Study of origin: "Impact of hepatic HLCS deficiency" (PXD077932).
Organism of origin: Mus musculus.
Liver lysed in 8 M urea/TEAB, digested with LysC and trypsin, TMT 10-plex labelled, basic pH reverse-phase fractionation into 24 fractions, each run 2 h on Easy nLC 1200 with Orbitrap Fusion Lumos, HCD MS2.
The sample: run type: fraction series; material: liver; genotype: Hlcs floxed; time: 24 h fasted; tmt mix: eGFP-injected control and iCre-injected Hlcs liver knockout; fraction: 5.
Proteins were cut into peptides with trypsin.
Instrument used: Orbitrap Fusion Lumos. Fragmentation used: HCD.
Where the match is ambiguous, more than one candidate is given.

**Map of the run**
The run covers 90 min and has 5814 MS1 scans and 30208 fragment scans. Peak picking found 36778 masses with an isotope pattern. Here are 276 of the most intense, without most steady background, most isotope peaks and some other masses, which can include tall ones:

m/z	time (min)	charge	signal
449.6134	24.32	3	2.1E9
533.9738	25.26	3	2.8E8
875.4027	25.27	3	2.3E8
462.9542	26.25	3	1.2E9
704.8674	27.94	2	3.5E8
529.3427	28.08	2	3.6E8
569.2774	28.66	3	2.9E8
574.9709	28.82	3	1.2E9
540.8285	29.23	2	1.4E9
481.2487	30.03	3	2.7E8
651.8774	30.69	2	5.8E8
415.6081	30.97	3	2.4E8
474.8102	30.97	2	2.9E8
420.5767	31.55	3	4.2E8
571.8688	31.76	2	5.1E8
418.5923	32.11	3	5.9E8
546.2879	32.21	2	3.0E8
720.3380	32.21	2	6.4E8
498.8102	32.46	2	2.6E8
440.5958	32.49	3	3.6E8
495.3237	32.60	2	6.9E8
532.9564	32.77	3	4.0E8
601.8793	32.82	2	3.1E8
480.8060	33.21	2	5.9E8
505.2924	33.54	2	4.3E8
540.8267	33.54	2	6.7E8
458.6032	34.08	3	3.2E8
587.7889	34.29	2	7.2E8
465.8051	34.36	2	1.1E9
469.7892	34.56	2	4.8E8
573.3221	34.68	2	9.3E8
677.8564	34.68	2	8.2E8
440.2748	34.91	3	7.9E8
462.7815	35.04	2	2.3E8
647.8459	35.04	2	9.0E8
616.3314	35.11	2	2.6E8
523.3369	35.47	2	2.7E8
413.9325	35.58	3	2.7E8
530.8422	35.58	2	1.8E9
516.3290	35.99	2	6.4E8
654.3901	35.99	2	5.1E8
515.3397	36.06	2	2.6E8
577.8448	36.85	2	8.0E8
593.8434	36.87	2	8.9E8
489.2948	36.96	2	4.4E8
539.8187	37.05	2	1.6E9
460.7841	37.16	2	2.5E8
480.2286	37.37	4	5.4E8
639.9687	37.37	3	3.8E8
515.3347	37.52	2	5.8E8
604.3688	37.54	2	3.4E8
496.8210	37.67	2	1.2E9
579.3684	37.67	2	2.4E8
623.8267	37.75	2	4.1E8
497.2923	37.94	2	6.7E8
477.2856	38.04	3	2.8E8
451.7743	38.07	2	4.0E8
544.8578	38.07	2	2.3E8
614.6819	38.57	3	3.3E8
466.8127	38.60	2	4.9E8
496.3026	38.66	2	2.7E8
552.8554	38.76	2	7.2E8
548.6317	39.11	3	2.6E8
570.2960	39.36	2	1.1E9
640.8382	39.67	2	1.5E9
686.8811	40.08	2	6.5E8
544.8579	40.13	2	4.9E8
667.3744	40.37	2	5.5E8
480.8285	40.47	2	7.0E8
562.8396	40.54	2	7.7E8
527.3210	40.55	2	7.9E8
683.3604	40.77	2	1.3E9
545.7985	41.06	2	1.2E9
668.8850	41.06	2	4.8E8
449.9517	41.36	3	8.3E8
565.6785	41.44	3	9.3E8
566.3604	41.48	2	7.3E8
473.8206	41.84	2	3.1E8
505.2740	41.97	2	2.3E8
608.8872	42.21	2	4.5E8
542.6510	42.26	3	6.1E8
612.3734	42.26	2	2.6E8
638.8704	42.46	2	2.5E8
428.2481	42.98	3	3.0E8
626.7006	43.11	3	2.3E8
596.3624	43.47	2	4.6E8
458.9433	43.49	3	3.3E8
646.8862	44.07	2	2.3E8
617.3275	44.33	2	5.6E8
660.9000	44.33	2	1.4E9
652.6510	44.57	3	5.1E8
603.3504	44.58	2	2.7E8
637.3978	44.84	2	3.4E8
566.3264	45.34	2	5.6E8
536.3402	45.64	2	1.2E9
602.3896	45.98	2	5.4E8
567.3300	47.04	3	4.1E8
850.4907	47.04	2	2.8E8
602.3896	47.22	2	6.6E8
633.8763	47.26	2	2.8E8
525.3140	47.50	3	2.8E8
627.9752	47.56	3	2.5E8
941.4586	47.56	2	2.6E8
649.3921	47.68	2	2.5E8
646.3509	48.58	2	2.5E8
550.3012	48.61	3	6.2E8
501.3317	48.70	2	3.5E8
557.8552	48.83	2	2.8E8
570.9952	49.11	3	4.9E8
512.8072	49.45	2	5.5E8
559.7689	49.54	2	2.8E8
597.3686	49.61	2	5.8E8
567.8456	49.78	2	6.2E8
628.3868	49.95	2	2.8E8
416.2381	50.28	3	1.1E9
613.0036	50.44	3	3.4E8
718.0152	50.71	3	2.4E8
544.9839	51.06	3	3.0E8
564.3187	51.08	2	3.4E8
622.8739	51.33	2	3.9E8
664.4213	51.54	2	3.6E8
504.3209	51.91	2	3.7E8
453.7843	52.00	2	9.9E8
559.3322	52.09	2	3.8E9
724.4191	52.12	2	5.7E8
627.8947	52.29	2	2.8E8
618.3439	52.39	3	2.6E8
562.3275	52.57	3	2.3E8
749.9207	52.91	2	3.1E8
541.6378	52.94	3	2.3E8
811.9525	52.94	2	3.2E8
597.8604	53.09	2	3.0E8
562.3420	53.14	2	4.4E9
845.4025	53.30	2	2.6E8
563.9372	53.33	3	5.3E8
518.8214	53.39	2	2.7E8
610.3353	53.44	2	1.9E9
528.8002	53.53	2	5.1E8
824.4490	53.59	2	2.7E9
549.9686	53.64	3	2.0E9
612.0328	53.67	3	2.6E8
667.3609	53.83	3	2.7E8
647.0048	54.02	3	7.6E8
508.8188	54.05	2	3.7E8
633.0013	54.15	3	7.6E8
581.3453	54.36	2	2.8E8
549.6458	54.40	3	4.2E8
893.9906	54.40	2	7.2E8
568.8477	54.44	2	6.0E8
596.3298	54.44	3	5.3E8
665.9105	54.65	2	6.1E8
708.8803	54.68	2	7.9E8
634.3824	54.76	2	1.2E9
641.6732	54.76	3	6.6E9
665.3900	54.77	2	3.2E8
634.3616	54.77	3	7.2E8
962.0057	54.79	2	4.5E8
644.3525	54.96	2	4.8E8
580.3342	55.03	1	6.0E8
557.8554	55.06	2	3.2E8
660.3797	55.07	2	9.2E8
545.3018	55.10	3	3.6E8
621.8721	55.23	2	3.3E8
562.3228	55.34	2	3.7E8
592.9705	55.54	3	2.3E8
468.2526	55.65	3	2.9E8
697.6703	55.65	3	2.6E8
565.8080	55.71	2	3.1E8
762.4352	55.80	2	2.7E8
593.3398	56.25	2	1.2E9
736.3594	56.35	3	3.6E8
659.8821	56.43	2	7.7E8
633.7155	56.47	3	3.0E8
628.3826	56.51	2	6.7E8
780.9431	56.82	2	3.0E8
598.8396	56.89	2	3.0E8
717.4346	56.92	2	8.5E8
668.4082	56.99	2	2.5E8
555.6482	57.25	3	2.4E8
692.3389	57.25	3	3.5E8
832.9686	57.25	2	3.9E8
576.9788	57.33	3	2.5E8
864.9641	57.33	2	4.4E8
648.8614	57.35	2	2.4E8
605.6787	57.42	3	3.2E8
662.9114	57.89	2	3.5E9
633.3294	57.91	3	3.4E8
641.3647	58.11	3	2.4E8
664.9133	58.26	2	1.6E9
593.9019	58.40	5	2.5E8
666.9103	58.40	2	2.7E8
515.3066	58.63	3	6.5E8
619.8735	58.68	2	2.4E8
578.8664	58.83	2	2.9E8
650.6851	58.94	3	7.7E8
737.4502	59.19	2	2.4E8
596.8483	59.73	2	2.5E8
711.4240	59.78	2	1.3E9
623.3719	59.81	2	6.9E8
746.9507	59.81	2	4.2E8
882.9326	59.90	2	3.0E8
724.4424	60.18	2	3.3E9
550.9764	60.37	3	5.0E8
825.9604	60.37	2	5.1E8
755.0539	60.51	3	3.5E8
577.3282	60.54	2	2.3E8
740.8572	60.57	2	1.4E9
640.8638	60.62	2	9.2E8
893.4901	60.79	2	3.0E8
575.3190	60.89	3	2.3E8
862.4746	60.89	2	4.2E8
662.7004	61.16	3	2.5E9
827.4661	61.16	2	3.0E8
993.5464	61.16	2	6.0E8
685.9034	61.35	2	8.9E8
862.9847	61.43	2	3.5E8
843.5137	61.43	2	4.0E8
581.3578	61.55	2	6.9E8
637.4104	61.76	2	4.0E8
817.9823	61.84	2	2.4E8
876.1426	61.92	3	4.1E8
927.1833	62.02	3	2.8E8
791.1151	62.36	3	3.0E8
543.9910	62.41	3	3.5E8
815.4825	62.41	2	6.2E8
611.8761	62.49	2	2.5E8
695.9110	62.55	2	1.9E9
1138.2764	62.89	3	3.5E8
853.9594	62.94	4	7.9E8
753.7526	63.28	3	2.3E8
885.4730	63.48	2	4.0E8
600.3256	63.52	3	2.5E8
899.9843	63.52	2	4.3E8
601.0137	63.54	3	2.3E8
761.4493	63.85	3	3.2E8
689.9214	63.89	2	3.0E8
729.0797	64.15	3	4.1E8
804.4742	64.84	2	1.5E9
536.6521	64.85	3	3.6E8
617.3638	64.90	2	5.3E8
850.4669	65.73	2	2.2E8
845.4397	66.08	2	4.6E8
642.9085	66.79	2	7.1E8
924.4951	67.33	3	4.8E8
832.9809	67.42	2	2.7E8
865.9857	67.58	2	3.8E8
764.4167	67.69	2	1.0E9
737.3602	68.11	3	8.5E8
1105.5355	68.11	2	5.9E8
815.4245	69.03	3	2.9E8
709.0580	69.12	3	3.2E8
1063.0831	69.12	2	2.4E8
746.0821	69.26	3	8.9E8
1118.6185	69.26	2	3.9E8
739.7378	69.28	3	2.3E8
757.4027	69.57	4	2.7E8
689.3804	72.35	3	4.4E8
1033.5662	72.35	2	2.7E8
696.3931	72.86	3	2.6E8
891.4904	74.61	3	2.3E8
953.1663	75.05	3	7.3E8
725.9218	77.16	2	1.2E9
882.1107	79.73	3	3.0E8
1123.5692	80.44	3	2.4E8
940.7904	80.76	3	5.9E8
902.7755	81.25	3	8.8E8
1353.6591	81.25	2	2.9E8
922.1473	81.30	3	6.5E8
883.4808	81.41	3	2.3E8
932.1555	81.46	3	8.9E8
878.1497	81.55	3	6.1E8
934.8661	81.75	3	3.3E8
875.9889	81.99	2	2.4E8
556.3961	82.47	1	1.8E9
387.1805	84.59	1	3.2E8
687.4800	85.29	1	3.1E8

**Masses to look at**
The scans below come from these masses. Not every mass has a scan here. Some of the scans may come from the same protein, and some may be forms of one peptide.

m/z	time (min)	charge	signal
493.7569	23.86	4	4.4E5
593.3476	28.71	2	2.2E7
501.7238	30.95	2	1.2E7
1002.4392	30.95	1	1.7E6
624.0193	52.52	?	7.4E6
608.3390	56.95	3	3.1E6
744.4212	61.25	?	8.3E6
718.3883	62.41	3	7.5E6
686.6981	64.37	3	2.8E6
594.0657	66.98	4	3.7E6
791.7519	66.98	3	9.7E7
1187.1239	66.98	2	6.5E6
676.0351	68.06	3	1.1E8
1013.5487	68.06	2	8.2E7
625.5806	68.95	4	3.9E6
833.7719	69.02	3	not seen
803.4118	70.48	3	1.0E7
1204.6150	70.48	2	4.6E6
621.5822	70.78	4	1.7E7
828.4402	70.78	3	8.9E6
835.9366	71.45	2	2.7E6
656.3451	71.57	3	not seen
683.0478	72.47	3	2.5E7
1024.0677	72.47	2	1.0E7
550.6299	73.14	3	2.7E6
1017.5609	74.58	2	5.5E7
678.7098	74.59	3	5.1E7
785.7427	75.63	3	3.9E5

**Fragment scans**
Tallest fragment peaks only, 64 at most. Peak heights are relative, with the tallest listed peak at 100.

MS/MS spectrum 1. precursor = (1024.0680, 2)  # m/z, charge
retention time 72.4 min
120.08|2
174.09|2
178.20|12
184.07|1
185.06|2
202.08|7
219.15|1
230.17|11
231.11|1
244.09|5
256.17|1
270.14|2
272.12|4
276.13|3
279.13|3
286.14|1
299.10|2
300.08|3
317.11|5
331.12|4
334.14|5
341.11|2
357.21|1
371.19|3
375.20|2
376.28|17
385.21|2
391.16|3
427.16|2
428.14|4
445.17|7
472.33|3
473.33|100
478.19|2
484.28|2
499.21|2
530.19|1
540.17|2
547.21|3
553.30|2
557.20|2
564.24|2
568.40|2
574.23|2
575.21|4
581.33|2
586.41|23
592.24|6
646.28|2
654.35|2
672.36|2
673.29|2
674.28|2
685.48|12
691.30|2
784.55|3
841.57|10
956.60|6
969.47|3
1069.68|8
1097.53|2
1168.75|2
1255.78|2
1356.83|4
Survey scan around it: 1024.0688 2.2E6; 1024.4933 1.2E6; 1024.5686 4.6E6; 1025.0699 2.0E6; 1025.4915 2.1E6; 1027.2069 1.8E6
ID: NSDQFVTSVLDGVVLPK[TMT6plex] (confidence 99%)
From: Carboxylesterase 1F (Ces1f, Q91WU0)
Peak assignments: 120.08 imm. F, 174.09 a2, 184.07 b2-H2O, 185.06 b2-NH3, 202.08 b2, 230.17 tag ion, 244.09 DQ internal, 256.17 GVV internal, 272.12 DGV internal, 276.13 QF internal, 286.14 LDG internal, 299.10 b3-H2O, 300.08 b3-NH3, 317.11 b3, 331.12 SDQ internal, 371.19 DGVV internal, 375.20 QFV internal, 376.28 y1, 385.21 VLDG internal, 391.16 DQF internal, 427.16 b4-H2O, 428.14 b4-NH3, 445.17 b4, 473.33 y2, 478.19 SDQF internal, 564.24 a5, 568.40 y3-H2O, 574.23 b5-H2O, 575.21 b5-NH3, 586.41 y3, 592.24 b5, 673.29 b6-H2O, 674.28 b6-NH3, 685.48 y4, 691.30 b6, 784.55 y5, 841.57 y6, 956.60 y7, 1069.68 y8, 1168.75 y9, 1255.78 y10, 1356.83 y11

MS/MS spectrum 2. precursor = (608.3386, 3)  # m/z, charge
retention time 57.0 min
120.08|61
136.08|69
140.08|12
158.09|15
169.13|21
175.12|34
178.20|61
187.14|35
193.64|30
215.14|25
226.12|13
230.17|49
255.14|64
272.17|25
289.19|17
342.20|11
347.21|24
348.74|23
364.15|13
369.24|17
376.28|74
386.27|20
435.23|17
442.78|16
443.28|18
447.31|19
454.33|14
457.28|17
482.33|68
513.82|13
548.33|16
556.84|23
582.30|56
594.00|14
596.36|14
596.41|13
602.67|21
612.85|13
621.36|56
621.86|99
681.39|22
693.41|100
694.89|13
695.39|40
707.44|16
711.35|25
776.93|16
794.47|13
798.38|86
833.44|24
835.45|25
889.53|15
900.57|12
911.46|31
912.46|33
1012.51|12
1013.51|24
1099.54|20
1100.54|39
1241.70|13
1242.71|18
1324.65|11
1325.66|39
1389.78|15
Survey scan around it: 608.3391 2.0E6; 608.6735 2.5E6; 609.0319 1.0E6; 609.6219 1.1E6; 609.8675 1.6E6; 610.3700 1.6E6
ID: [TMT6plex]-RIPQSTLSEFYPR (confidence 99%)
From: V-type proton ATPase subunit B, brain isoform (Atp6v1b2, P62814)
Peak assignments: 120.08 imm. F, 136.08 imm. Y, 158.09 y1-NH3, 175.12 y1, 187.14 TL-CO internal, 193.64 b1++, 215.14 TL internal, 226.12 PQ internal, 230.17 tag ion, 255.14 y2-NH3, 272.17 y2, 364.15 SEF internal, 386.27 b1, 435.23 y3, 482.33 b2-NH3, 548.33 b8-NH3++, 556.84 b8++, 582.30 y4, 596.41 b3, 621.36 b9++, 694.89 b10++, 707.44 b4-NH3, 711.35 y5, 794.47 b5-NH3, 798.38 y6, 911.46 y7, 912.46 y7 iso1, 1012.51 y8, 1099.54 y9, 1241.70 b9, 1242.71 b9 iso1, 1324.65 y11

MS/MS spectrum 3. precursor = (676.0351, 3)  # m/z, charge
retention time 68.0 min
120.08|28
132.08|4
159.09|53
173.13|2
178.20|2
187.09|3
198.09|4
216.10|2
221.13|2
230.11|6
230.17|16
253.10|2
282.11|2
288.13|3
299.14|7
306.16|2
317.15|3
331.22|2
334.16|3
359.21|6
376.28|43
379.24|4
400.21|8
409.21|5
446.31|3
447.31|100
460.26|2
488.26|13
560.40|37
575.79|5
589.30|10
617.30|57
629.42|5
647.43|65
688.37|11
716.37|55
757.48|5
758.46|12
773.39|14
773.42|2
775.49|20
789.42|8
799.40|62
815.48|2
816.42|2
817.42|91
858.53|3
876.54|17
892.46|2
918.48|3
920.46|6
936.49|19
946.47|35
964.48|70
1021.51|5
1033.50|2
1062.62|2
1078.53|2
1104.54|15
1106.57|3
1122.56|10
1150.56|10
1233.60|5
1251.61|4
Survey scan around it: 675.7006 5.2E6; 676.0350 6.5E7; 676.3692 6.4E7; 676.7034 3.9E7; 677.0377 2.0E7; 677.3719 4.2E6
ID: [TMT6plex]-EEEVTFWTQSLAK[TMT6plex] (confidence 99%)
From: Carboxylesterase 1F (Ces1f, Q91WU0)
Peak assignments: 120.08 imm. F, 159.09 imm. W, 198.09 QS-H2O internal, 216.10 QS internal, 230.11 TQ internal, 230.17 tag ion, 288.13 WT internal, 299.14 TQS-H2O internal, 306.16 FW-CO internal, 317.15 TQS internal, 331.22 a1, 334.16 FW internal, 359.21 b1, 376.28 y1, 379.24 y5-H2O++, 447.31 y2, 460.26 a2, 488.26 b2, 560.40 y3, 589.30 a3, 617.30 b3, 629.42 y4-H2O, 647.43 y4, 688.37 a4, 716.37 b4, 757.48 y5-H2O, 758.46 y5-NH3, 775.49 y5, 789.42 a5, 799.40 b5-H2O, 817.42 b5, 858.53 y6-H2O, 876.54 y6, 936.49 a6, 946.47 b6-H2O, 964.48 b6, 1062.62 y7, 1122.56 a7, 1150.56 b7, 1233.60 b8-H2O, 1251.61 b8

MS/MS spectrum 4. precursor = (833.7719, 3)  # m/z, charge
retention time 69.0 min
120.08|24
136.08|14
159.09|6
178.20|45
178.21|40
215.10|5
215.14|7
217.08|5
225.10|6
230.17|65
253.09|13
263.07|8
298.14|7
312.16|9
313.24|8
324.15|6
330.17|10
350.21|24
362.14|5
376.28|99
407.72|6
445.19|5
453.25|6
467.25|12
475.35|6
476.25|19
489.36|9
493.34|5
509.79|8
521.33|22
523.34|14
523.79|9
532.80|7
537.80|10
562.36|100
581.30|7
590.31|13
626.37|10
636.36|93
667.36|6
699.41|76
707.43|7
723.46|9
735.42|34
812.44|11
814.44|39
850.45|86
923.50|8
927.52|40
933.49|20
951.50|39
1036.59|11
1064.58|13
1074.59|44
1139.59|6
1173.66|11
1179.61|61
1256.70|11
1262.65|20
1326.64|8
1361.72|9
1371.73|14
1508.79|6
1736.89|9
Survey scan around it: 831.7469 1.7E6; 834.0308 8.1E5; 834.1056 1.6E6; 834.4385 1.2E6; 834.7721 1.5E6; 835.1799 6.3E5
ID: K[TMT6plex]YDVDTLDM[Oxidation]VFLDHWK[TMT6plex] (confidence 95%)
From: Catechol O-methyltransferase (Comt, O88587)
Peak assignments: 120.08 imm. F, 136.08 imm. Y, 159.09 imm. W, 215.10 DV internal, 215.14 TL internal, 217.08 DT internal, 225.10 DH-CO internal, 230.17 tag ion, 253.09 DH internal, 263.07 DM[Oxidation] internal, 312.16 DTL-H2O internal, 324.15 HW internal, 330.17 DTL internal, 350.21 y3++, 362.14 DM[Oxidation]V internal, 376.28 y1, 407.72 y4++, 445.19 DTLD internal, 467.25 b6-H2O++, 476.25 b6++, 493.34 a2, 521.33 b2, 523.79 b7-H2O++, 532.80 b7++, 537.80 y6++, 562.36 y2, 581.30 b8-H2O++, 590.31 b8++, 636.36 b3, 699.41 y3, 707.43 a4, 735.42 b4, 812.44 prec-CH4SO+++, 814.44 y4, 850.45 b5, 923.50 a6, 927.52 y5, 933.49 b6-H2O, 951.50 b6, 1036.59 a7, 1064.58 b7, 1074.59 y6, 1173.66 y7, 1179.61 b8, 1256.70 y8-CH4SO, 1262.65 b9-CH4SO, 1326.64 b9, 1361.72 b10-CH4SO, 1371.73 y9-CH4SO, 1508.79 b11-CH4SO, 1736.89 b13-CH4SO

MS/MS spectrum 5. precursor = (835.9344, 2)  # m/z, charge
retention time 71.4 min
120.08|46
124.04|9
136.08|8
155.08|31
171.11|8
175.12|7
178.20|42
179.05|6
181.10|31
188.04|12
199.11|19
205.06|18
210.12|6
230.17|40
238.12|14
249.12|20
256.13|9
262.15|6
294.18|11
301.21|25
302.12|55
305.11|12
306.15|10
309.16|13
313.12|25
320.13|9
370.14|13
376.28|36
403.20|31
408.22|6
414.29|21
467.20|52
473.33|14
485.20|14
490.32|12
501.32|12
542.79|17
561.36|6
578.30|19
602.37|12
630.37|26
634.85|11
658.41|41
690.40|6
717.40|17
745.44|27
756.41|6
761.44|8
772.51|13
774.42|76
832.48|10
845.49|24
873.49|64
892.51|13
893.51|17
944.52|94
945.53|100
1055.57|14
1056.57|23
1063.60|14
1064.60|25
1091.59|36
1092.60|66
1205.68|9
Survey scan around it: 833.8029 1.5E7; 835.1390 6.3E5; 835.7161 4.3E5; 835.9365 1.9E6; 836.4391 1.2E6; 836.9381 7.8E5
ID: [TMT6plex]-AISESGVAFIPGM[Oxidation]F (confidence 99%)
From: Carboxylesterase 1F (Ces1f, Q91WU0)
Peak assignments: 120.08 imm. F, 230.17 tag ion, 249.12 y2-CH4SO, 301.21 b1, 302.12 PGM[Oxidation] internal, 306.15 y3-CH4SO, 313.12 y2, 370.14 y3, 403.20 y4-CH4SO, 414.29 b2, 467.20 y4, 473.33 a3, 501.32 b3, 602.37 a4, 630.37 b4, 717.40 b5, 756.41 b6-H2O, 774.42 b6, 845.49 a7, 873.49 b7, 944.52 b8, 945.53 b8 iso1, 1063.60 a9, 1091.59 b9

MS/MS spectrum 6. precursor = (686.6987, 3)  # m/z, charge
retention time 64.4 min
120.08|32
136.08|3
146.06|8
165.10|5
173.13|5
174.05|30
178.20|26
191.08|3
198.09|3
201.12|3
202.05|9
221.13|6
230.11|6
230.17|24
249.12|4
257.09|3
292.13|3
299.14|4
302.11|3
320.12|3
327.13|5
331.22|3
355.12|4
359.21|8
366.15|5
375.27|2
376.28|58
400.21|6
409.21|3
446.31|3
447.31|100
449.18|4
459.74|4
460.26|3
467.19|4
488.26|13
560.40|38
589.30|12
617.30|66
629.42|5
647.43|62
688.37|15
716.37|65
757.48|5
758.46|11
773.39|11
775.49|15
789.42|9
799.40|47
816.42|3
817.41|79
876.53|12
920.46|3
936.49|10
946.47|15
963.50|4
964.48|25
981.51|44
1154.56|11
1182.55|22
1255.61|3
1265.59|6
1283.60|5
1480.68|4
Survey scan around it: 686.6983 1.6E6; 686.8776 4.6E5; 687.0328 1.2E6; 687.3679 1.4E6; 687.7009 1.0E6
Against scan 3, this peptide measures about 31.99 Da heavier. Shared peaks include scan 3's b5, b6, y1, y2, y3, y4, y5 and y6. Shifted by that mass: that scan's b7 to 1182.55, b8 to 1283.60.
ID: [TMT6plex]-EEEVTFW[Dioxidation]TQSLAK[TMT6plex] (confidence 90%)
From: Carboxylesterase 1F (Ces1f, Q91WU0)
Peak assignments: 120.08 imm. F, 173.13 VT-CO internal, 201.12 VT internal, 221.13 TF-CO internal, 230.11 TQ internal, 230.17 tag ion, 249.12 TF internal, 292.13 W[Dioxidation]T-CO internal, 302.11 W[Dioxidation]T-H2O internal, 320.12 W[Dioxidation]T internal, 331.22 a1, 359.21 b1, 366.15 FW[Dioxidation] internal, 376.28 y1, 447.31 y2, 449.18 TFW[Dioxidation]-H2O internal, 460.26 a2, 467.19 TFW[Dioxidation] internal, 488.26 b2, 560.40 y3, 589.30 a3, 617.30 b3, 629.42 y4-H2O, 647.43 y4, 688.37 a4, 716.37 b4, 757.48 y5-H2O, 758.46 y5-NH3, 775.49 y5, 789.42 a5, 799.40 b5-H2O, 817.41 b5, 876.53 y6, 936.49 a6, 946.47 b6-H2O, 964.48 b6, 1154.56 a7, 1182.55 b7, 1255.61 a8, 1265.59 b8-H2O, 1283.60 b8, 1480.68 b10-H2O

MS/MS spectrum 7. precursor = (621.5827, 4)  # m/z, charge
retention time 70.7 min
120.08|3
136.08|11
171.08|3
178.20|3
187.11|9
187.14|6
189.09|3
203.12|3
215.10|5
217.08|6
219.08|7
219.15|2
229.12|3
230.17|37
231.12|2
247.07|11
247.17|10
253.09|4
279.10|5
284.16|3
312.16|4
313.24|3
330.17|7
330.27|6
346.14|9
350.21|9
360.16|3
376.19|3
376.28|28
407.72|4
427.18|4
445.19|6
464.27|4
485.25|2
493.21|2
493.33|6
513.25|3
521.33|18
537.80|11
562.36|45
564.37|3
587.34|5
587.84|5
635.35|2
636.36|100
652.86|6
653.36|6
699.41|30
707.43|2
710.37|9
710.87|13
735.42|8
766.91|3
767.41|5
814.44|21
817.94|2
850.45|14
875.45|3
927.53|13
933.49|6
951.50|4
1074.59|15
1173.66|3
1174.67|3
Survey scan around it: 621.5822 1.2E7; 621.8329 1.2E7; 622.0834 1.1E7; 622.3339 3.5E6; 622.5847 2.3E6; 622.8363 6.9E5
Relative to scan 4, the neutral mass is about 15.99 Da lighter. Recurring here: scan 4's y3, y3++, y4, y4++, y5, y6, y6++ and y7.
ID: K[TMT6plex]YDVDTLDMVFLDHWK[TMT6plex] (confidence 99%)
From: Catechol O-methyltransferase (Comt, O88587)
Peak assignments: 120.08 imm. F, 136.08 imm. Y, 187.11 DV-CO internal, 189.09 DT-CO internal, 203.12 MV-CO internal, 215.10 DV internal, 217.08 DT internal, 219.08 DM-CO internal, 229.12 LD internal, 230.17 tag ion, 231.12 MV internal, 247.07 DM internal, 253.09 DH internal, 279.10 YD internal, 312.16 DTL-H2O internal, 330.17 DTL internal, 330.27 a1, 346.14 DMV internal, 350.21 y3++, 360.16 LDM internal, 376.19 FLD internal, 376.28 y1, 407.72 y4++, 445.19 DTLD internal, 464.27 y5++, 493.21 DMVF internal, 493.33 a2, 513.25 FLDH internal, 521.33 b2, 537.80 y6++, 562.36 y2, 587.34 y7++, 587.84 y7++ iso1, 636.36 b3, 652.86 y8++, 653.36 y8++ iso1, 699.41 y3, 707.43 a4, 710.37 y9++, 710.87 y9++ iso1, 735.42 b4, 766.91 y10++, 767.41 y10++ iso1, 814.44 y4, 850.45 b5, 927.53 y5, 933.49 b6-H2O, 951.50 b6, 1074.59 y6, 1173.66 y7, 1174.67 y7 iso1

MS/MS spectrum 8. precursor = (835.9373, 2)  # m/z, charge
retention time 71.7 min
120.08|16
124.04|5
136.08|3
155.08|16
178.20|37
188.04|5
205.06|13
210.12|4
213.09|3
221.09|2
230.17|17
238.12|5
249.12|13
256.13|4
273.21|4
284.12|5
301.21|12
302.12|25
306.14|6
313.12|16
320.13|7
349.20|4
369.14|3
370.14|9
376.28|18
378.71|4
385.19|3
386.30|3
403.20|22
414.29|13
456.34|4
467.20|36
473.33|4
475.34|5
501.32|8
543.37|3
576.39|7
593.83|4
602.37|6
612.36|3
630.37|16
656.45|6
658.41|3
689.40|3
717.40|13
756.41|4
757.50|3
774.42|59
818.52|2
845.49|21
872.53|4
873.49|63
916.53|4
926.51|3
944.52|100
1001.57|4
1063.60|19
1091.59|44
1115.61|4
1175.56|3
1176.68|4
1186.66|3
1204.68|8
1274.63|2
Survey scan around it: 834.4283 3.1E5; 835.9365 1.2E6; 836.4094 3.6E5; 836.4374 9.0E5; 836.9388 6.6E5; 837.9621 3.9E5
The same precursor as scan 5 and at about the same time. Recurring here: scan 5's b5, b6, b7, b8, b9, y2, y3 and y4.
ID: [TMT6plex]-AISESGVAFIPGM[Oxidation]F (confidence 99%)
From: Carboxylesterase 1F (Ces1f, Q91WU0)
Peak assignments: 120.08 imm. F, 155.08 PG internal, 205.06 GM[Oxidation] internal, 230.17 tag ion, 249.12 y2-CH4SO, 273.21 a1, 301.21 b1, 302.12 PGM[Oxidation] internal, 306.14 y3-CH4SO, 313.12 y2, 370.14 y3, 386.30 a2, 403.20 y4-CH4SO, 414.29 b2, 467.20 y4, 473.33 a3, 501.32 b3, 602.37 a4, 612.36 b4-H2O, 630.37 b4, 689.40 a5, 717.40 b5, 756.41 b6-H2O, 774.42 b6, 845.49 a7, 873.49 b7, 916.53 a8, 926.51 b8-H2O, 944.52 b8, 1063.60 a9, 1091.59 b9, 1176.68 a10, 1204.68 b10

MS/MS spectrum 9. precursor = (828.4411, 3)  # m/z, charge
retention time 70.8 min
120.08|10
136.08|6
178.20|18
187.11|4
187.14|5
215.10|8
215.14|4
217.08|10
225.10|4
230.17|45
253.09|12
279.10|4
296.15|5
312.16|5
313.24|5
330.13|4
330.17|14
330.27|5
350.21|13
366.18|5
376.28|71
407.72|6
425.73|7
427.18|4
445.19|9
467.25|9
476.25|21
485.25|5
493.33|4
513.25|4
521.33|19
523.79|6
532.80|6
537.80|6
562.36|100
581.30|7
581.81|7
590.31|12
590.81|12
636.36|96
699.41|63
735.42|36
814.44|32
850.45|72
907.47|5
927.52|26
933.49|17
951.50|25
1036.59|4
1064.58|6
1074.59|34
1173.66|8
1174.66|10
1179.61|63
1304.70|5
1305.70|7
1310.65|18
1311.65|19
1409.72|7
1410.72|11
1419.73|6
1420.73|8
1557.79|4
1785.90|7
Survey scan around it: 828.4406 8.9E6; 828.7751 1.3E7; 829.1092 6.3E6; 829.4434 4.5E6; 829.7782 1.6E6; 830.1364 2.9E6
The same neutral mass as scan 7, in a different charge state and at about the same time. The peaks in common include that scan's y3, y3++, y4, y4++, y5, y6, y6++ and y7.
ID: K[TMT6plex]YDVDTLDMVFLDHWK[TMT6plex] (confidence 90%); else [TMT6plex]-KYDVDTLDMVFLDHWK[TMT6plex] (confidence 5%)
From: Catechol O-methyltransferase (Comt, O88587)
Peak assignments for the leading candidate: 120.08 imm. F, 136.08 imm. Y, 187.11 DV-CO internal, 187.14 TL-CO internal, 215.10 DV internal, 215.14 TL internal, 217.08 DT internal, 225.10 DH-CO internal, 230.17 tag ion, 253.09 DH internal, 279.10 YD internal, 312.16 DTL-H2O internal, 330.13 DVD internal, 330.17 DTL internal, 330.27 a1, 350.21 y3++, 366.18 LDH internal, 376.28 y1, 407.72 y4++, 425.73 b5++, 445.19 DTLD internal, 467.25 b6-H2O++, 476.25 b6++, 493.33 a2, 513.25 FLDH internal, 521.33 b2, 523.79 b7-H2O++, 532.80 b7++, 537.80 y6++, 562.36 y2, 581.30 b8-H2O++, 581.81 b8-H2O++ iso1, 590.31 b8++, 590.81 b8++ iso1, 636.36 b3, 699.41 y3, 735.42 b4, 814.44 y4, 850.45 b5, 927.52 y5, 933.49 b6-H2O, 951.50 b6, 1036.59 a7, 1064.58 b7, 1074.59 y6, 1173.66 y7, 1174.66 y7 iso1, 1179.61 b8, 1304.70 y8, 1305.70 y8 iso1, 1310.65 b9, 1311.65 b9 iso1, 1409.72 b10, 1410.72 b10 iso1, 1419.73 y9, 1420.73 y9 iso1

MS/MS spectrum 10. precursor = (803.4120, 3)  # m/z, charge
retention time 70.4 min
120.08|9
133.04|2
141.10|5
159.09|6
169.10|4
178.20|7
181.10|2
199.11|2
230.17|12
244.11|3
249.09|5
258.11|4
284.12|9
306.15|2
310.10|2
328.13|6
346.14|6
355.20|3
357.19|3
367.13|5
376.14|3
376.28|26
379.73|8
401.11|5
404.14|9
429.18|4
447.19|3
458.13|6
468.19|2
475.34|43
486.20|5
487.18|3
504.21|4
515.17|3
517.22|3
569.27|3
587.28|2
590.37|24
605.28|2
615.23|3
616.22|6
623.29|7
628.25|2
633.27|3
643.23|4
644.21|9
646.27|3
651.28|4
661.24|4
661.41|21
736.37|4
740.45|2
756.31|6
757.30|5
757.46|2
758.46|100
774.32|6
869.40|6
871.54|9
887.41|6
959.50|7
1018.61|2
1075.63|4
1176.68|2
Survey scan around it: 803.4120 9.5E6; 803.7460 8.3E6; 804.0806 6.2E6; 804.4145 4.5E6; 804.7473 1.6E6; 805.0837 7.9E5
ID: QEC[Carbamidomethyl]GWLLPTM[Oxidation]TGFLPADVK[TMT6plex] (confidence 95%)
From: Carboxylesterase 1F (Ces1f, Q91WU0)
Peak assignments: 120.08 imm. F, 133.04 imm. C(cam), 141.10 PA-CO internal, 159.09 imm. W, 169.10 PA internal, 181.10 PT-H2O internal, 199.11 PT internal, 230.17 tag ion, 244.11 GW internal, 249.09 TM[Oxidation] internal, 258.11 b2, 284.12 PAD internal, 306.15 TGF internal, 328.13 PTM[Oxidation]-H2O internal, 346.14 PTM[Oxidation] internal, 357.19 GWL internal, 376.28 y1, 379.73 y5++, 401.11 b3-NH3, 404.14 C[Carbamidomethyl]GW internal, 447.19 PTM[Oxidation]T internal, 458.13 b4-NH3, 475.34 y2, 504.21 PTM[Oxidation]TG internal, 517.22 C[Carbamidomethyl]GWL internal, 590.37 y3, 643.23 b5-H2O, 644.21 b5-NH3, 651.28 PTM[Oxidation]TGF internal, 661.24 b5, 661.41 y4, 740.45 y5-H2O, 756.31 b6-H2O, 757.30 b6-NH3, 758.46 y5, 774.32 b6, 869.40 b7-H2O, 871.54 y6, 887.41 b7, 1018.61 y7, 1075.63 y8, 1176.68 y9

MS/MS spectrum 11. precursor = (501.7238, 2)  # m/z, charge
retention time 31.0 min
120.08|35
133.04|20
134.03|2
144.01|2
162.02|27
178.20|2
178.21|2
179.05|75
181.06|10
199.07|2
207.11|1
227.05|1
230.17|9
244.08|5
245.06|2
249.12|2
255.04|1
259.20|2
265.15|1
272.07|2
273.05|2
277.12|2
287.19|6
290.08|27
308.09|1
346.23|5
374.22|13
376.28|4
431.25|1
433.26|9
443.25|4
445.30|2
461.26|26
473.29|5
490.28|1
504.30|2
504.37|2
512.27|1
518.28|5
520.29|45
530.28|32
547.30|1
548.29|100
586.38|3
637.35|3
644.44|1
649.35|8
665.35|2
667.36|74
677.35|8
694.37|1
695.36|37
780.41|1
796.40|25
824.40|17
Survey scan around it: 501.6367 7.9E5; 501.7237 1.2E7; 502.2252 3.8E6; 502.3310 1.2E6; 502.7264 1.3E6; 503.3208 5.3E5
ID: [TMT6plex]-GSSSFEC[Carbamidomethyl] (confidence 99%)
From: Catechol O-methyltransferase (Comt, O88587)
Peak assignments: 120.08 imm. F, 133.04 imm. C(cam), 179.05 y1, 230.17 tag ion, 249.12 FE-CO internal, 259.20 a1, 277.12 FE internal, 287.19 b1, 290.08 y2-H2O, 308.09 y2, 346.23 a2, 374.22 b2, 433.26 a3, 443.25 b3-H2O, 461.26 b3, 520.29 a4, 530.28 b4-H2O, 548.29 b4, 667.36 a5, 677.35 b5-H2O, 695.36 b5, 796.40 a6, 824.40 b6

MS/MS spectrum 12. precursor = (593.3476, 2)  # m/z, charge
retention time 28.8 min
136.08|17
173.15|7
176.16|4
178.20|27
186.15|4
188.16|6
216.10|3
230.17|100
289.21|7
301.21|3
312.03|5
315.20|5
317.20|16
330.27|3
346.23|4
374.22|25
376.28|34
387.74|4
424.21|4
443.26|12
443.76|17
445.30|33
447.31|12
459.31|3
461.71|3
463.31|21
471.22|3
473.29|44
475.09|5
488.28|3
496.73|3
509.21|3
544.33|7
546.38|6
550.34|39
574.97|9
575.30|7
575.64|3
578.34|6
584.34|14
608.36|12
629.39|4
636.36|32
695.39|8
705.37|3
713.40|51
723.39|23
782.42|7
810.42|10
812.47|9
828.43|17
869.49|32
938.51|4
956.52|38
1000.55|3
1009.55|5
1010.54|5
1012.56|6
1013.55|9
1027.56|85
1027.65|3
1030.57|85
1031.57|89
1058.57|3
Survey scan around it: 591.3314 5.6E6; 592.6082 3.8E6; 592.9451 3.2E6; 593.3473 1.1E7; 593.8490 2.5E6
ID: [TMT6plex]-SGVYSSK[TMT6plex] (confidence 99%)
From: Pro-cathepsin H (Ctsh, P49935)
Peak assignments: 136.08 imm. Y, 230.17 tag ion, 289.21 a1, 317.20 b1, 346.23 a2, 374.22 b2, 376.28 y1, 445.30 a3, 463.31 y2, 473.29 b3, 550.34 y3, 584.34 prec-H2O++, 608.36 a4, 636.36 b4, 695.39 y4-H2O, 705.37 b5-H2O, 713.40 y4, 723.39 b5, 782.42 a6, 810.42 b6, 812.47 y5, 869.49 y6

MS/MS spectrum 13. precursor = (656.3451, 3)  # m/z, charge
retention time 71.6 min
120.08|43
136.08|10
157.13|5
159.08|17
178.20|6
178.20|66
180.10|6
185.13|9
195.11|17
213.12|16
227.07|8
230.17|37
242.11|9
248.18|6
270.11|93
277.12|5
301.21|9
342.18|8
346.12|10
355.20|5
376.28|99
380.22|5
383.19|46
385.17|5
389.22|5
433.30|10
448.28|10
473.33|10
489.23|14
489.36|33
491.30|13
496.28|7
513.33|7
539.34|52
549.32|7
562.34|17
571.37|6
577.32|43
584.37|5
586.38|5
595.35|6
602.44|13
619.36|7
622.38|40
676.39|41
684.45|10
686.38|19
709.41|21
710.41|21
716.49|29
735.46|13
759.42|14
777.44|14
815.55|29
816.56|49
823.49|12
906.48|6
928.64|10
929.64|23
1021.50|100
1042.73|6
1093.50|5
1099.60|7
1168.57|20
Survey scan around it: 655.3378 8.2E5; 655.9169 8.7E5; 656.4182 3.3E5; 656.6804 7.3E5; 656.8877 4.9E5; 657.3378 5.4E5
ID: [TMT6plex]-AFEVTEDFLM[Oxidation]YK[TMT6plex] (confidence 99%)
From: Pro-cathepsin H (Ctsh, P49935)
Peak assignments: 120.08 imm. F, 136.08 imm. Y, 230.17 tag ion, 301.21 b1, 346.12 TED internal, 376.28 y1, 448.28 b2, 539.34 y2, 549.32 a3, 577.32 b3, 622.38 y3-CH4SO, 676.39 b4, 686.38 y3, 735.46 y4-CH4SO, 759.42 b5-H2O, 777.44 b5, 906.48 b6, 1021.50 b7, 1168.57 b8

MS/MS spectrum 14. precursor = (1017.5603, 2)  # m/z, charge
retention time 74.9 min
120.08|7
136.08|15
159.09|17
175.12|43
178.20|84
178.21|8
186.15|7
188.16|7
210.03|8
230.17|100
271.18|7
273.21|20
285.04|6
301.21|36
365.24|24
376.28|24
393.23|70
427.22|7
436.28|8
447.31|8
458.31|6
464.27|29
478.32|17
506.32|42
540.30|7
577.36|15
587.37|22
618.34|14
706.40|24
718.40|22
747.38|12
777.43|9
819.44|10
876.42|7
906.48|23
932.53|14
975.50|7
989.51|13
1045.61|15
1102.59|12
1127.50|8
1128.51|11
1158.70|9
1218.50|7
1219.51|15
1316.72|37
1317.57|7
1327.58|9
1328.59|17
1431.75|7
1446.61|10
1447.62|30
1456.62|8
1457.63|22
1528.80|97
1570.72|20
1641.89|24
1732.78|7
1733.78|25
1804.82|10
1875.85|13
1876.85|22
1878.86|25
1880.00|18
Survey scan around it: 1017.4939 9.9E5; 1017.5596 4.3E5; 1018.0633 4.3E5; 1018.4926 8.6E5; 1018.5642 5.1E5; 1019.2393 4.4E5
ID: [TMT6plex]-YLPDTLLLEEC[Carbamidomethyl]GLLR (confidence 99%)
From: Catechol O-methyltransferase (Comt, O88587)
Peak assignments: 136.08 imm. Y, 175.12 y1, 230.17 tag ion, 271.18 y2-NH3, 365.24 a1, 393.23 b1, 427.22 LPDT internal, 458.31 y4, 478.32 a2, 506.32 b2, 540.30 PDTLL internal, 618.34 y5, 718.40 b4, 747.38 y6, 819.44 b5, 876.42 y7, 932.53 b6, 989.51 y8, 1045.61 b7, 1102.59 y9, 1158.70 b8, 1316.72 y11, 1431.75 y12, 1528.80 y13, 1641.89 y14

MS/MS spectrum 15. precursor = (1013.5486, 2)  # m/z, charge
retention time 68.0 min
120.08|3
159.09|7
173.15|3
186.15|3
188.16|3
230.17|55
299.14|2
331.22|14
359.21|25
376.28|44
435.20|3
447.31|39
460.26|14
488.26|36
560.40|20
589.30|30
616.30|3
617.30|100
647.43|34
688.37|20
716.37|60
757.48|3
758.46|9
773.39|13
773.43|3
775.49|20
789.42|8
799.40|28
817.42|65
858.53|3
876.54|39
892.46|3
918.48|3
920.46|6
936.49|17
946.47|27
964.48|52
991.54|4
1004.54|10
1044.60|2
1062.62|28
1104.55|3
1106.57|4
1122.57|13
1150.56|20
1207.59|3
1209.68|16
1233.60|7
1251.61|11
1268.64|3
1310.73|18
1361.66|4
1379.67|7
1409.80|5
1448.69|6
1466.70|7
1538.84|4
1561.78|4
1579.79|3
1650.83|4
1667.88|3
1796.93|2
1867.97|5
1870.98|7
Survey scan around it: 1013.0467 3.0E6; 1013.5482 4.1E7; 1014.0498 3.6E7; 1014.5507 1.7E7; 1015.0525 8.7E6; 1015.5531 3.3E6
The same neutral mass as scan 3, in a different charge state and at about the same time. The peaks in common include that scan's b8, y1, y2, y3, y4, y5, y6 and y7.
ID: [TMT6plex]-EEEVTFWTQSLAK[TMT6plex] (confidence 99%)
From: Carboxylesterase 1F (Ces1f, Q91WU0)
Peak assignments: 120.08 imm. F, 159.09 imm. W, 230.17 tag ion, 331.22 a1, 359.21 b1, 376.28 y1, 435.20 TFW internal, 447.31 y2, 460.26 a2, 488.26 b2, 560.40 y3, 589.30 a3, 617.30 b3, 647.43 y4, 688.37 a4, 716.37 b4, 757.48 y5-H2O, 758.46 y5-NH3, 775.49 y5, 789.42 a5, 799.40 b5-H2O, 817.42 b5, 858.53 y6-H2O, 876.54 y6, 936.49 a6, 946.47 b6-H2O, 964.48 b6, 1004.54 prec-H2O++, 1044.60 y7-H2O, 1062.62 y7, 1122.57 a7, 1150.56 b7, 1209.68 y8, 1233.60 b8-H2O, 1251.61 b8, 1310.73 y9, 1361.66 b9-H2O, 1379.67 b9, 1409.80 y10, 1448.69 b10-H2O, 1466.70 b10, 1538.84 y11, 1561.78 b11-H2O, 1579.79 b11, 1650.83 b12, 1667.88 y12

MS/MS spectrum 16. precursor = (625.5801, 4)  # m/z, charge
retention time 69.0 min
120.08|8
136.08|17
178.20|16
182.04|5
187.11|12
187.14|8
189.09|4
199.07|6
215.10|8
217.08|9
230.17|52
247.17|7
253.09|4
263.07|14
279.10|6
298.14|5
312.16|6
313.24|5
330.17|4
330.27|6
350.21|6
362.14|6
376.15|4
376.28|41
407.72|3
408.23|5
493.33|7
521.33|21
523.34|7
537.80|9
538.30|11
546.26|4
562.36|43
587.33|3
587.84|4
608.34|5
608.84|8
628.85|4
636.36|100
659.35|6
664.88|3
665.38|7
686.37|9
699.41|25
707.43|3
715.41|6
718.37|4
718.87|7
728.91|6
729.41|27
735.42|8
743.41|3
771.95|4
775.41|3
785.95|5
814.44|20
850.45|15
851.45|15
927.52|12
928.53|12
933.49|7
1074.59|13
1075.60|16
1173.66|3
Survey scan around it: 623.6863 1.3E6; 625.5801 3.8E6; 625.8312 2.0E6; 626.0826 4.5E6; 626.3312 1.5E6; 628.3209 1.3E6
Same neutral mass as scan 4, in a different charge state and at about the same time. The peaks in common include scan 4's y3, y3++, y4, y4++, y5, y6, y6++ and y7.
ID: K[TMT6plex]YDVDTLDM[Oxidation]VFLDHWK[TMT6plex] (confidence 95%)
From: Catechol O-methyltransferase (Comt, O88587)
Peak assignments: 120.08 imm. F, 136.08 imm. Y, 187.11 DV-CO internal, 189.09 DT-CO internal, 199.07 DT-H2O internal, 215.10 DV internal, 217.08 DT internal, 230.17 tag ion, 253.09 DH internal, 263.07 DM[Oxidation] internal, 279.10 YD internal, 312.16 DTL-H2O internal, 330.17 DTL internal, 330.27 a1, 350.21 y3++, 362.14 DM[Oxidation]V internal, 376.15 LDM[Oxidation] internal, 376.28 y1, 407.72 y4++, 493.33 a2, 521.33 b2, 537.80 y6++, 538.30 y6++ iso1, 562.36 y2, 587.33 y7++, 587.84 y7++ iso1, 636.36 b3, 686.37 y9-CH4SO++, 699.41 y3, 707.43 a4, 718.37 y9++, 735.42 b4, 814.44 y4, 850.45 b5, 851.45 b5 iso1, 927.52 y5, 928.53 y5 iso1, 933.49 b6-H2O, 1074.59 y6, 1075.60 y6 iso1, 1173.66 y7

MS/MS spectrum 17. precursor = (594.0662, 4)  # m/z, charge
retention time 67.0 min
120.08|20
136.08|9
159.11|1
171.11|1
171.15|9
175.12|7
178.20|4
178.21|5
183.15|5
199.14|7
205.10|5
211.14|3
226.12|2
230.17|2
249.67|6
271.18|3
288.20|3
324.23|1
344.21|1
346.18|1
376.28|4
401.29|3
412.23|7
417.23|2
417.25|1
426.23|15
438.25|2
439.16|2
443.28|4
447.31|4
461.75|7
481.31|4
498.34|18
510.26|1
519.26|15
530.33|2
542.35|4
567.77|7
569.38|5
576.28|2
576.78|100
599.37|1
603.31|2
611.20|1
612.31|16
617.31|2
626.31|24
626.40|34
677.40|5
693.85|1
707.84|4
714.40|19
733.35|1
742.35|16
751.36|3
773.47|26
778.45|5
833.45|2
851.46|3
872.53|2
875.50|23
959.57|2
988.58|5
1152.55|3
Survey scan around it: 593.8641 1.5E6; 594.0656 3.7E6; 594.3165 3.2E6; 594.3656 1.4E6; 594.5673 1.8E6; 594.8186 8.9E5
ID: [TMT6plex]-NVVGDHADDVYSVFGAPILR (confidence 99%)
From: Carboxylesterase 1F (Ces1f, Q91WU0)
Peak assignments: 120.08 imm. F, 136.08 imm. Y, 171.15 VV-CO internal, 175.12 y1, 183.15 PI-CO internal, 199.14 VV internal, 205.10 FG internal, 211.14 PI internal, 226.12 GAP internal, 230.17 tag ion, 249.67 y4++, 271.18 y2-NH3, 288.20 y2, 324.23 PIL internal, 344.21 b1, 401.29 y3, 417.23 b6-H2O++, 426.23 b6++, 439.16 DHAD internal, 443.28 b2, 461.75 b7++, 481.31 y4-NH3, 498.34 y4, 510.26 b8-H2O++, 519.26 b8++, 542.35 b3, 567.77 b9-H2O++, 569.38 y5, 576.78 b9++, 599.37 b4, 617.31 b10-H2O++, 626.31 b10++, 626.40 y6, 707.84 b11++, 714.40 b5, 742.35 b12-H2O++, 751.36 b12++, 773.47 y7, 833.45 b6-H2O, 851.46 b6, 872.53 y8, 959.57 y9, 1152.55 b9

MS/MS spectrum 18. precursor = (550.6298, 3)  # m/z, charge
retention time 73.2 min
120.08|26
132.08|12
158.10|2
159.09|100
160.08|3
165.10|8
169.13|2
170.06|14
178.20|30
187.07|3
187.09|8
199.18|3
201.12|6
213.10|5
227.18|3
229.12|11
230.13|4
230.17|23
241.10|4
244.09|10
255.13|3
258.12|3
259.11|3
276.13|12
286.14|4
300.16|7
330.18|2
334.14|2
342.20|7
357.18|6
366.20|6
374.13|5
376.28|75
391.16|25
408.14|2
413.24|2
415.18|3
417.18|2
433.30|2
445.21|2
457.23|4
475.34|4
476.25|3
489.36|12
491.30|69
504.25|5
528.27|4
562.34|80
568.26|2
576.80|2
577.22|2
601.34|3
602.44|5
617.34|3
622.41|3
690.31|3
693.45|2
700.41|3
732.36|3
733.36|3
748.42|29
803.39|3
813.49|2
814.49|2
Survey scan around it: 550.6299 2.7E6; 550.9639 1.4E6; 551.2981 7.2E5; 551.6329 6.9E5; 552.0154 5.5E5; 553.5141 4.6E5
ID: FQDLLDAVWADK[TMT6plex] (confidence 99%)
From: Thrombospondin-1 (Thbs1, P35441)
Peak assignments: 120.08 imm. F, 159.09 imm. W, 187.07 DA internal, 199.18 LL-CO internal, 201.12 DL-CO internal, 227.18 LL internal, 229.12 DL internal, 230.17 tag ion, 244.09 QD internal, 258.12 b2-H2O, 259.11 b2-NH3, 276.13 b2, 286.14 DAV internal, 300.16 LDA internal, 342.20 DLL internal, 357.18 QDL internal, 366.20 y4-NH3++, 374.13 b3-NH3, 376.28 y1, 391.16 b3, 413.24 LLDA internal, 457.23 DLLD internal, 476.25 a4, 491.30 y2, 504.25 b4, 562.34 y3, 732.36 b6, 748.42 y4, 803.39 b7

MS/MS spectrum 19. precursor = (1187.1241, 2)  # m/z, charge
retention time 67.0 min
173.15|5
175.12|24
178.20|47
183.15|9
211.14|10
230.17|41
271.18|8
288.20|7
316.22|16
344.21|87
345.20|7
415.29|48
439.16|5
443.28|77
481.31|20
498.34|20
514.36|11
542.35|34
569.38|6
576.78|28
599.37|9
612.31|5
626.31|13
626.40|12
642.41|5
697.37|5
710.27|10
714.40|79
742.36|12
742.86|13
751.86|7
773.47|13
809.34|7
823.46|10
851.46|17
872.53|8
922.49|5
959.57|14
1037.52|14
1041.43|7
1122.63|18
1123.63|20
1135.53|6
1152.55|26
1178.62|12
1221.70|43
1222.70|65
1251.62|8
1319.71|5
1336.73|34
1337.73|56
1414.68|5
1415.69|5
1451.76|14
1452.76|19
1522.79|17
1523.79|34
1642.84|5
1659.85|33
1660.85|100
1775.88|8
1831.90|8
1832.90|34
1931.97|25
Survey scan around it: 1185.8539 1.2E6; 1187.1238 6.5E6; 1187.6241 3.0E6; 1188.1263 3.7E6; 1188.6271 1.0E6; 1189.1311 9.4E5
Same neutral mass as scan 17, at another charge and at about the same time. Recurring here: scan 17's y1, y2, y4, y5, y6, y7, y8 and y9.
ID: [TMT6plex]-NVVGDHADDVYSVFGAPILR (confidence 99%)
From: Carboxylesterase 1F (Ces1f, Q91WU0)
Peak assignments: 175.12 y1, 183.15 PI-CO internal, 211.14 PI internal, 230.17 tag ion, 271.18 y2-NH3, 288.20 y2, 316.22 a1, 344.21 b1, 415.29 a2, 439.16 DHAD internal, 443.28 b2, 481.31 y4-NH3, 498.34 y4, 514.36 a3, 542.35 b3, 569.38 y5, 599.37 b4, 626.31 b10++, 626.40 y6, 697.37 b5-NH3, 714.40 b5, 742.36 b12-H2O++, 742.86 b12-H2O++ iso1, 773.47 y7, 823.46 a6, 851.46 b6, 872.53 y8, 922.49 b7, 959.57 y9, 1037.52 b8, 1122.63 y10, 1123.63 y10 iso1, 1135.53 b9-NH3, 1152.55 b9, 1178.62 prec-NH3++, 1221.70 y11, 1222.70 y11 iso1, 1251.62 b10, 1319.71 y12-NH3, 1336.73 y12, 1414.68 b11, 1415.69 b11 iso1, 1451.76 y13, 1452.76 y13 iso1, 1522.79 y14, 1659.85 y15, 1831.90 y17

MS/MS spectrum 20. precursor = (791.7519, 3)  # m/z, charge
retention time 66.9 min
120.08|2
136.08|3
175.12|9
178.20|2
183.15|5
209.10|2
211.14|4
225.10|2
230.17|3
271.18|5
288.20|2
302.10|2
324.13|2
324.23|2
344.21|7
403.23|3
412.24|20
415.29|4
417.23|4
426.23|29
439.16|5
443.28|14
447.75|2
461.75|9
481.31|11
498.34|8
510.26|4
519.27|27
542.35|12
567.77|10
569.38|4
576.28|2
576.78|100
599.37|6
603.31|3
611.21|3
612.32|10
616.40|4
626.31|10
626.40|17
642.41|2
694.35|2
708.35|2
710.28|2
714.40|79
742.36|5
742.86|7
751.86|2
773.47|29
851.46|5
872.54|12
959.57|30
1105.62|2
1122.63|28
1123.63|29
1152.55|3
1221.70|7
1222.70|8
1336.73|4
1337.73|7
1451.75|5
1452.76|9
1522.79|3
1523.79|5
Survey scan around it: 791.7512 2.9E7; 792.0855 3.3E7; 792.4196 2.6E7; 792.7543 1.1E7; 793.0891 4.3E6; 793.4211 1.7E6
Same neutral mass as scan 19, in a different charge state and at about the same time. Recurring here: that scan's y7, y8, y9, y10, y11, y12, y13 and y14.
ID: [TMT6plex]-NVVGDHADDVYSVFGAPILR (confidence 99%)
From: Carboxylesterase 1F (Ces1f, Q91WU0)
Peak assignments: 120.08 imm. F, 136.08 imm. Y, 175.12 y1, 183.15 PI-CO internal, 209.10 HA internal, 211.14 PI internal, 230.17 tag ion, 271.18 y2-NH3, 288.20 y2, 302.10 ADD internal, 324.13 DHA internal, 324.23 PIL internal, 344.21 b1, 415.29 a2, 417.23 b6-H2O++, 426.23 b6++, 439.16 DHAD internal, 443.28 b2, 461.75 b7++, 481.31 y4-NH3, 498.34 y4, 510.26 b8-H2O++, 519.27 b8++, 542.35 b3, 567.77 b9-H2O++, 569.38 y5, 576.78 b9++, 599.37 b4, 626.31 b10++, 626.40 y6, 714.40 b5, 742.36 b12-H2O++, 742.86 b12-H2O++ iso1, 773.47 y7, 851.46 b6, 872.54 y8, 959.57 y9, 1122.63 y10, 1123.63 y10 iso1, 1152.55 b9, 1221.70 y11, 1222.70 y11 iso1, 1336.73 y12, 1337.73 y12 iso1, 1451.75 y13, 1452.76 y13 iso1, 1522.79 y14, 1523.79 y14 iso1

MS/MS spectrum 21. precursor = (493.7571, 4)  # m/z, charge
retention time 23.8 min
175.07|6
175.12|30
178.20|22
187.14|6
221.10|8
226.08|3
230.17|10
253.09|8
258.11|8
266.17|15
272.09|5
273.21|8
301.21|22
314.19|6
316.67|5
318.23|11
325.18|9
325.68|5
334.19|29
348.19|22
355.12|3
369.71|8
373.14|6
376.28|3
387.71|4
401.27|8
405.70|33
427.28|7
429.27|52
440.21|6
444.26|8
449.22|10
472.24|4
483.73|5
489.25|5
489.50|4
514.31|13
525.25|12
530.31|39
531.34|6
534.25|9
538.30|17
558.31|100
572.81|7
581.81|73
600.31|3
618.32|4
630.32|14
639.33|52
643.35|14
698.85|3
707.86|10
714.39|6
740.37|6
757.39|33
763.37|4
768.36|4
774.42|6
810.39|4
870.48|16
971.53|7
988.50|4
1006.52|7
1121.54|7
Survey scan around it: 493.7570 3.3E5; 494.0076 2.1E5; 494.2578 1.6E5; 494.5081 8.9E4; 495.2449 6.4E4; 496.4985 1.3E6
ID: [TMT6plex]-AQEHDSSTLNESIRR (confidence 99%)
From: Protein YIPF6 (Yipf6, Q8BR70)
Peak assignments: 175.07 SS internal, 175.12 y1, 230.17 tag ion, 253.09 HD internal, 258.11 QE internal, 266.17 y4++, 273.21 a1, 301.21 b1, 314.19 y2-NH3, 348.19 b4++, 387.71 y6++, 401.27 a2, 405.70 b5++, 427.28 y3-NH3, 429.27 b2, 440.21 b6-H2O++, 444.26 y7++, 449.22 b6++, 472.24 y12+++, 483.73 b7-H2O++, 489.25 prec-H2O++++, 489.50 prec-NH3++++, 514.31 y4-NH3, 530.31 a3, 531.34 y4, 534.25 b8-H2O++, 538.30 y9++, 558.31 b3, 572.81 y10-H2O++, 581.81 y10++, 630.32 y11-H2O++, 639.33 y11++, 643.35 y5-NH3, 698.85 y12-H2O++, 707.86 y12++, 757.39 y6-NH3, 763.37 y13-H2O++, 774.42 y6, 810.39 b5, 870.48 y7-NH3, 971.53 y8-NH3

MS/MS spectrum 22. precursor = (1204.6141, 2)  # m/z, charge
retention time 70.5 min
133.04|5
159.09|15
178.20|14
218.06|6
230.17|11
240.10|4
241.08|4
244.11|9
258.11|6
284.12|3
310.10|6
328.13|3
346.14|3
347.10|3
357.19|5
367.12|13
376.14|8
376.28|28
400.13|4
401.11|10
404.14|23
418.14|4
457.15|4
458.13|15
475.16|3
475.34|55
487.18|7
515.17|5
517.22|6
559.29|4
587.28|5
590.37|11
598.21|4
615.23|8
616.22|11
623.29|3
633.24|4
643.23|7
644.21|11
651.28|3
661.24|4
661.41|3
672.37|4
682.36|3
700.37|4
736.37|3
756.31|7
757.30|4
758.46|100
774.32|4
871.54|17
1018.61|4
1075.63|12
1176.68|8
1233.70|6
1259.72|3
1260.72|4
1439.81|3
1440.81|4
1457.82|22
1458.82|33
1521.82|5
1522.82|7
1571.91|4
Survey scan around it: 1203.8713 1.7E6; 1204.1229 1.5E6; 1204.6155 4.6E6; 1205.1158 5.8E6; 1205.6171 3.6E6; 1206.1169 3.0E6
Same neutral mass as scan 10, at another charge and at about the same time. Recurring here: scan 10's y2, y3, y4, y5, y6, y7, y8 and y9.
ID: QEC[Carbamidomethyl]GWLLPTM[Oxidation]TGFLPADVK[TMT6plex] (confidence 98%)
From: Carboxylesterase 1F (Ces1f, Q91WU0)
Peak assignments: 133.04 imm. C(cam), 159.09 imm. W, 218.06 C[Carbamidomethyl]G internal, 230.17 tag ion, 240.10 b2-H2O, 241.08 b2-NH3, 244.11 GW internal, 258.11 b2, 284.12 PAD internal, 328.13 PTM[Oxidation]-H2O internal, 346.14 PTM[Oxidation] internal, 347.10 EC[Carbamidomethyl]G internal, 357.19 GWL internal, 376.28 y1, 400.13 b3-H2O, 401.11 b3-NH3, 404.14 C[Carbamidomethyl]GW internal, 418.14 b3, 457.15 b4-H2O, 458.13 b4-NH3, 475.16 b4, 475.34 y2, 517.22 C[Carbamidomethyl]GWL internal, 590.37 y3, 633.24 a5, 643.23 b5-H2O, 644.21 b5-NH3, 651.28 PTM[Oxidation]TGF internal, 661.24 b5, 661.41 y4, 756.31 b6-H2O, 757.30 b6-NH3, 758.46 y5, 774.32 b6, 871.54 y6, 1018.61 y7, 1075.63 y8, 1176.68 y9, 1259.72 y10-CH4SO, 1260.72 y10-CH4SO iso1, 1457.82 y12-CH4SO, 1458.82 y12-CH4SO iso1, 1521.82 y12, 1522.82 y12 iso1

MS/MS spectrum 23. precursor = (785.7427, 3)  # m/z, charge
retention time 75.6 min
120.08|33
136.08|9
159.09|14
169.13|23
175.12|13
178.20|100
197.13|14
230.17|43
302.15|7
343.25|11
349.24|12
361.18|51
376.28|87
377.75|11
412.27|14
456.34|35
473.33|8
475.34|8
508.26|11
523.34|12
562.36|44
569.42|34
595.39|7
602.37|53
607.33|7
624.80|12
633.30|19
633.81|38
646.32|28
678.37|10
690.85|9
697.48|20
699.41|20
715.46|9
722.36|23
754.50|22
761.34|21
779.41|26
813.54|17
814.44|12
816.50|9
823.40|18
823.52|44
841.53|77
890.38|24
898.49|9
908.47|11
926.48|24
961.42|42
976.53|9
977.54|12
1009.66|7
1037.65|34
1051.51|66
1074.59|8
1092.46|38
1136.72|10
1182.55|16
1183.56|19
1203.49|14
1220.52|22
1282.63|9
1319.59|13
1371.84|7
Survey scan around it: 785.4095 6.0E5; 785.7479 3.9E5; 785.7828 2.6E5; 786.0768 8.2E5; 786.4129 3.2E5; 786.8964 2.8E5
Relative to scan 9, the neutral mass is about 128.10 Da lighter. Shared peaks include that scan's y1, y2, y3, y4 and y6. Moved by the same mass: that scan's b3 to 508.26 (b2 here), b4 to 607.33 (b3 here), b5 to 722.36 (b4 here), b6 to 823.40 (b5 here), b8 to 1051.51 (b7 here).
ID: [TMT6plex]-YDVDTLDMVFLDHWK[TMT6plex] (confidence 99%)
From: Catechol O-methyltransferase (Comt, O88587)
Peak assignments: 120.08 imm. F, 136.08 imm. Y, 159.09 imm. W, 230.17 tag ion, 376.28 y1, 508.26 b2, 562.36 y2, 607.33 b3, 699.41 y3, 722.36 b4, 814.44 y4, 823.40 b5, 1051.51 b7, 1074.59 y6, 1182.55 b8, 1183.56 b8 iso1
Probably co-isolated: [TMT6plex]-IILQGSPVVQMAEDAVDGER, charge 3, m/z 786.08; its peaks: 175.12 y1, 361.18 y3, 456.34 b2, 569.42 b3, 646.32 y6, 697.48 b4, 754.50 b5, 761.34 y7, 841.53 b6, 890.38 y8, 961.42 y9, 1037.65 b8, 1092.46 y10, 1136.72 b9, 1220.52 y11, 1319.59 y12

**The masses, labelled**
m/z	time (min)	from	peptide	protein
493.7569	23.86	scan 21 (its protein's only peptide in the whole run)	[TMT6plex]-AQEHDSSTLNESIRR	Yipf6 (rests on one peptide)
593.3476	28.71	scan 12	[TMT6plex]-SGVYSSK[TMT6plex]	Ctsh
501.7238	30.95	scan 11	[TMT6plex]-GSSSFEC[Carbamidomethyl]	Comt
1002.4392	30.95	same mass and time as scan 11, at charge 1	[TMT6plex]-GSSSFEC[Carbamidomethyl]	Comt
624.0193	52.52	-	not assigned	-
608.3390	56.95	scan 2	[TMT6plex]-RIPQSTLSEFYPR	Atp6v1b2
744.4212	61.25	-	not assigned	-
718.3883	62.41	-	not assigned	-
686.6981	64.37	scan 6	[TMT6plex]-EEEVTFW[Dioxidation]TQSLAK[TMT6plex]	Ces1f
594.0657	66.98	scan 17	[TMT6plex]-NVVGDHADDVYSVFGAPILR	Ces1f
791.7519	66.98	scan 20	[TMT6plex]-NVVGDHADDVYSVFGAPILR	Ces1f
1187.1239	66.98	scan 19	[TMT6plex]-NVVGDHADDVYSVFGAPILR	Ces1f
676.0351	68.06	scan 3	[TMT6plex]-EEEVTFWTQSLAK[TMT6plex]	Ces1f
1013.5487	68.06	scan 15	[TMT6plex]-EEEVTFWTQSLAK[TMT6plex]	Ces1f
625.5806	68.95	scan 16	K[TMT6plex]YDVDTLDM[Oxidation]VFLDHWK[TMT6plex]	Comt
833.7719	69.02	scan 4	K[TMT6plex]YDVDTLDM[Oxidation]VFLDHWK[TMT6plex]	Comt
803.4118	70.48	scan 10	QEC[Carbamidomethyl]GWLLPTM[Oxidation]TGFLPADVK[TMT6plex]	Ces1f
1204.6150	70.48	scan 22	QEC[Carbamidomethyl]GWLLPTM[Oxidation]TGFLPADVK[TMT6plex]	Ces1f
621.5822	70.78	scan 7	K[TMT6plex]YDVDTLDMVFLDHWK[TMT6plex]	Comt
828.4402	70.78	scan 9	K[TMT6plex]YDVDTLDMVFLDHWK[TMT6plex] (site uncertain)	Comt
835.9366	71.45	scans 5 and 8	[TMT6plex]-AISESGVAFIPGM[Oxidation]F	Ces1f
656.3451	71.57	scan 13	[TMT6plex]-AFEVTEDFLM[Oxidation]YK[TMT6plex]	Ctsh
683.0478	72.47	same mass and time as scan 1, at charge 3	NSDQFVTSVLDGVVLPK[TMT6plex]	Ces1f
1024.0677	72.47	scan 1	NSDQFVTSVLDGVVLPK[TMT6plex]	Ces1f
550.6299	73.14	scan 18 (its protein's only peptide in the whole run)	FQDLLDAVWADK[TMT6plex]	Thbs1 (rests on one peptide)
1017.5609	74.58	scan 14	[TMT6plex]-YLPDTLLLEEC[Carbamidomethyl]GLLR	Comt
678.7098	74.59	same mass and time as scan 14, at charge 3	[TMT6plex]-YLPDTLLLEEC[Carbamidomethyl]GLLR	Comt
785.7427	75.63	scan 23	[TMT6plex]-YDVDTLDMVFLDHWK[TMT6plex]	Comt

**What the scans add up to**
- Scans 1, 3, 5, 6, 8, 10, 15, 17, 19, 20 and 22: 5 peptides of Carboxylesterase 1F (Ces1f, Q91WU0). These scans cover residues 243-256, 313-329, 352-370, 461-480 and 539-551 of its 561 residues.
- Scans 4, 7, 9, 11, 14, 16 and 23: 4 peptides of Catechol O-methyltransferase (Comt, O88587). These scans cover residues 172-187, 190-204 and 228-234 of its 265 residues.
- Scans 12 and 13: 2 peptides of Pro-cathepsin H (Ctsh, P49935). These scans cover residues 250-268 of its 333 residues.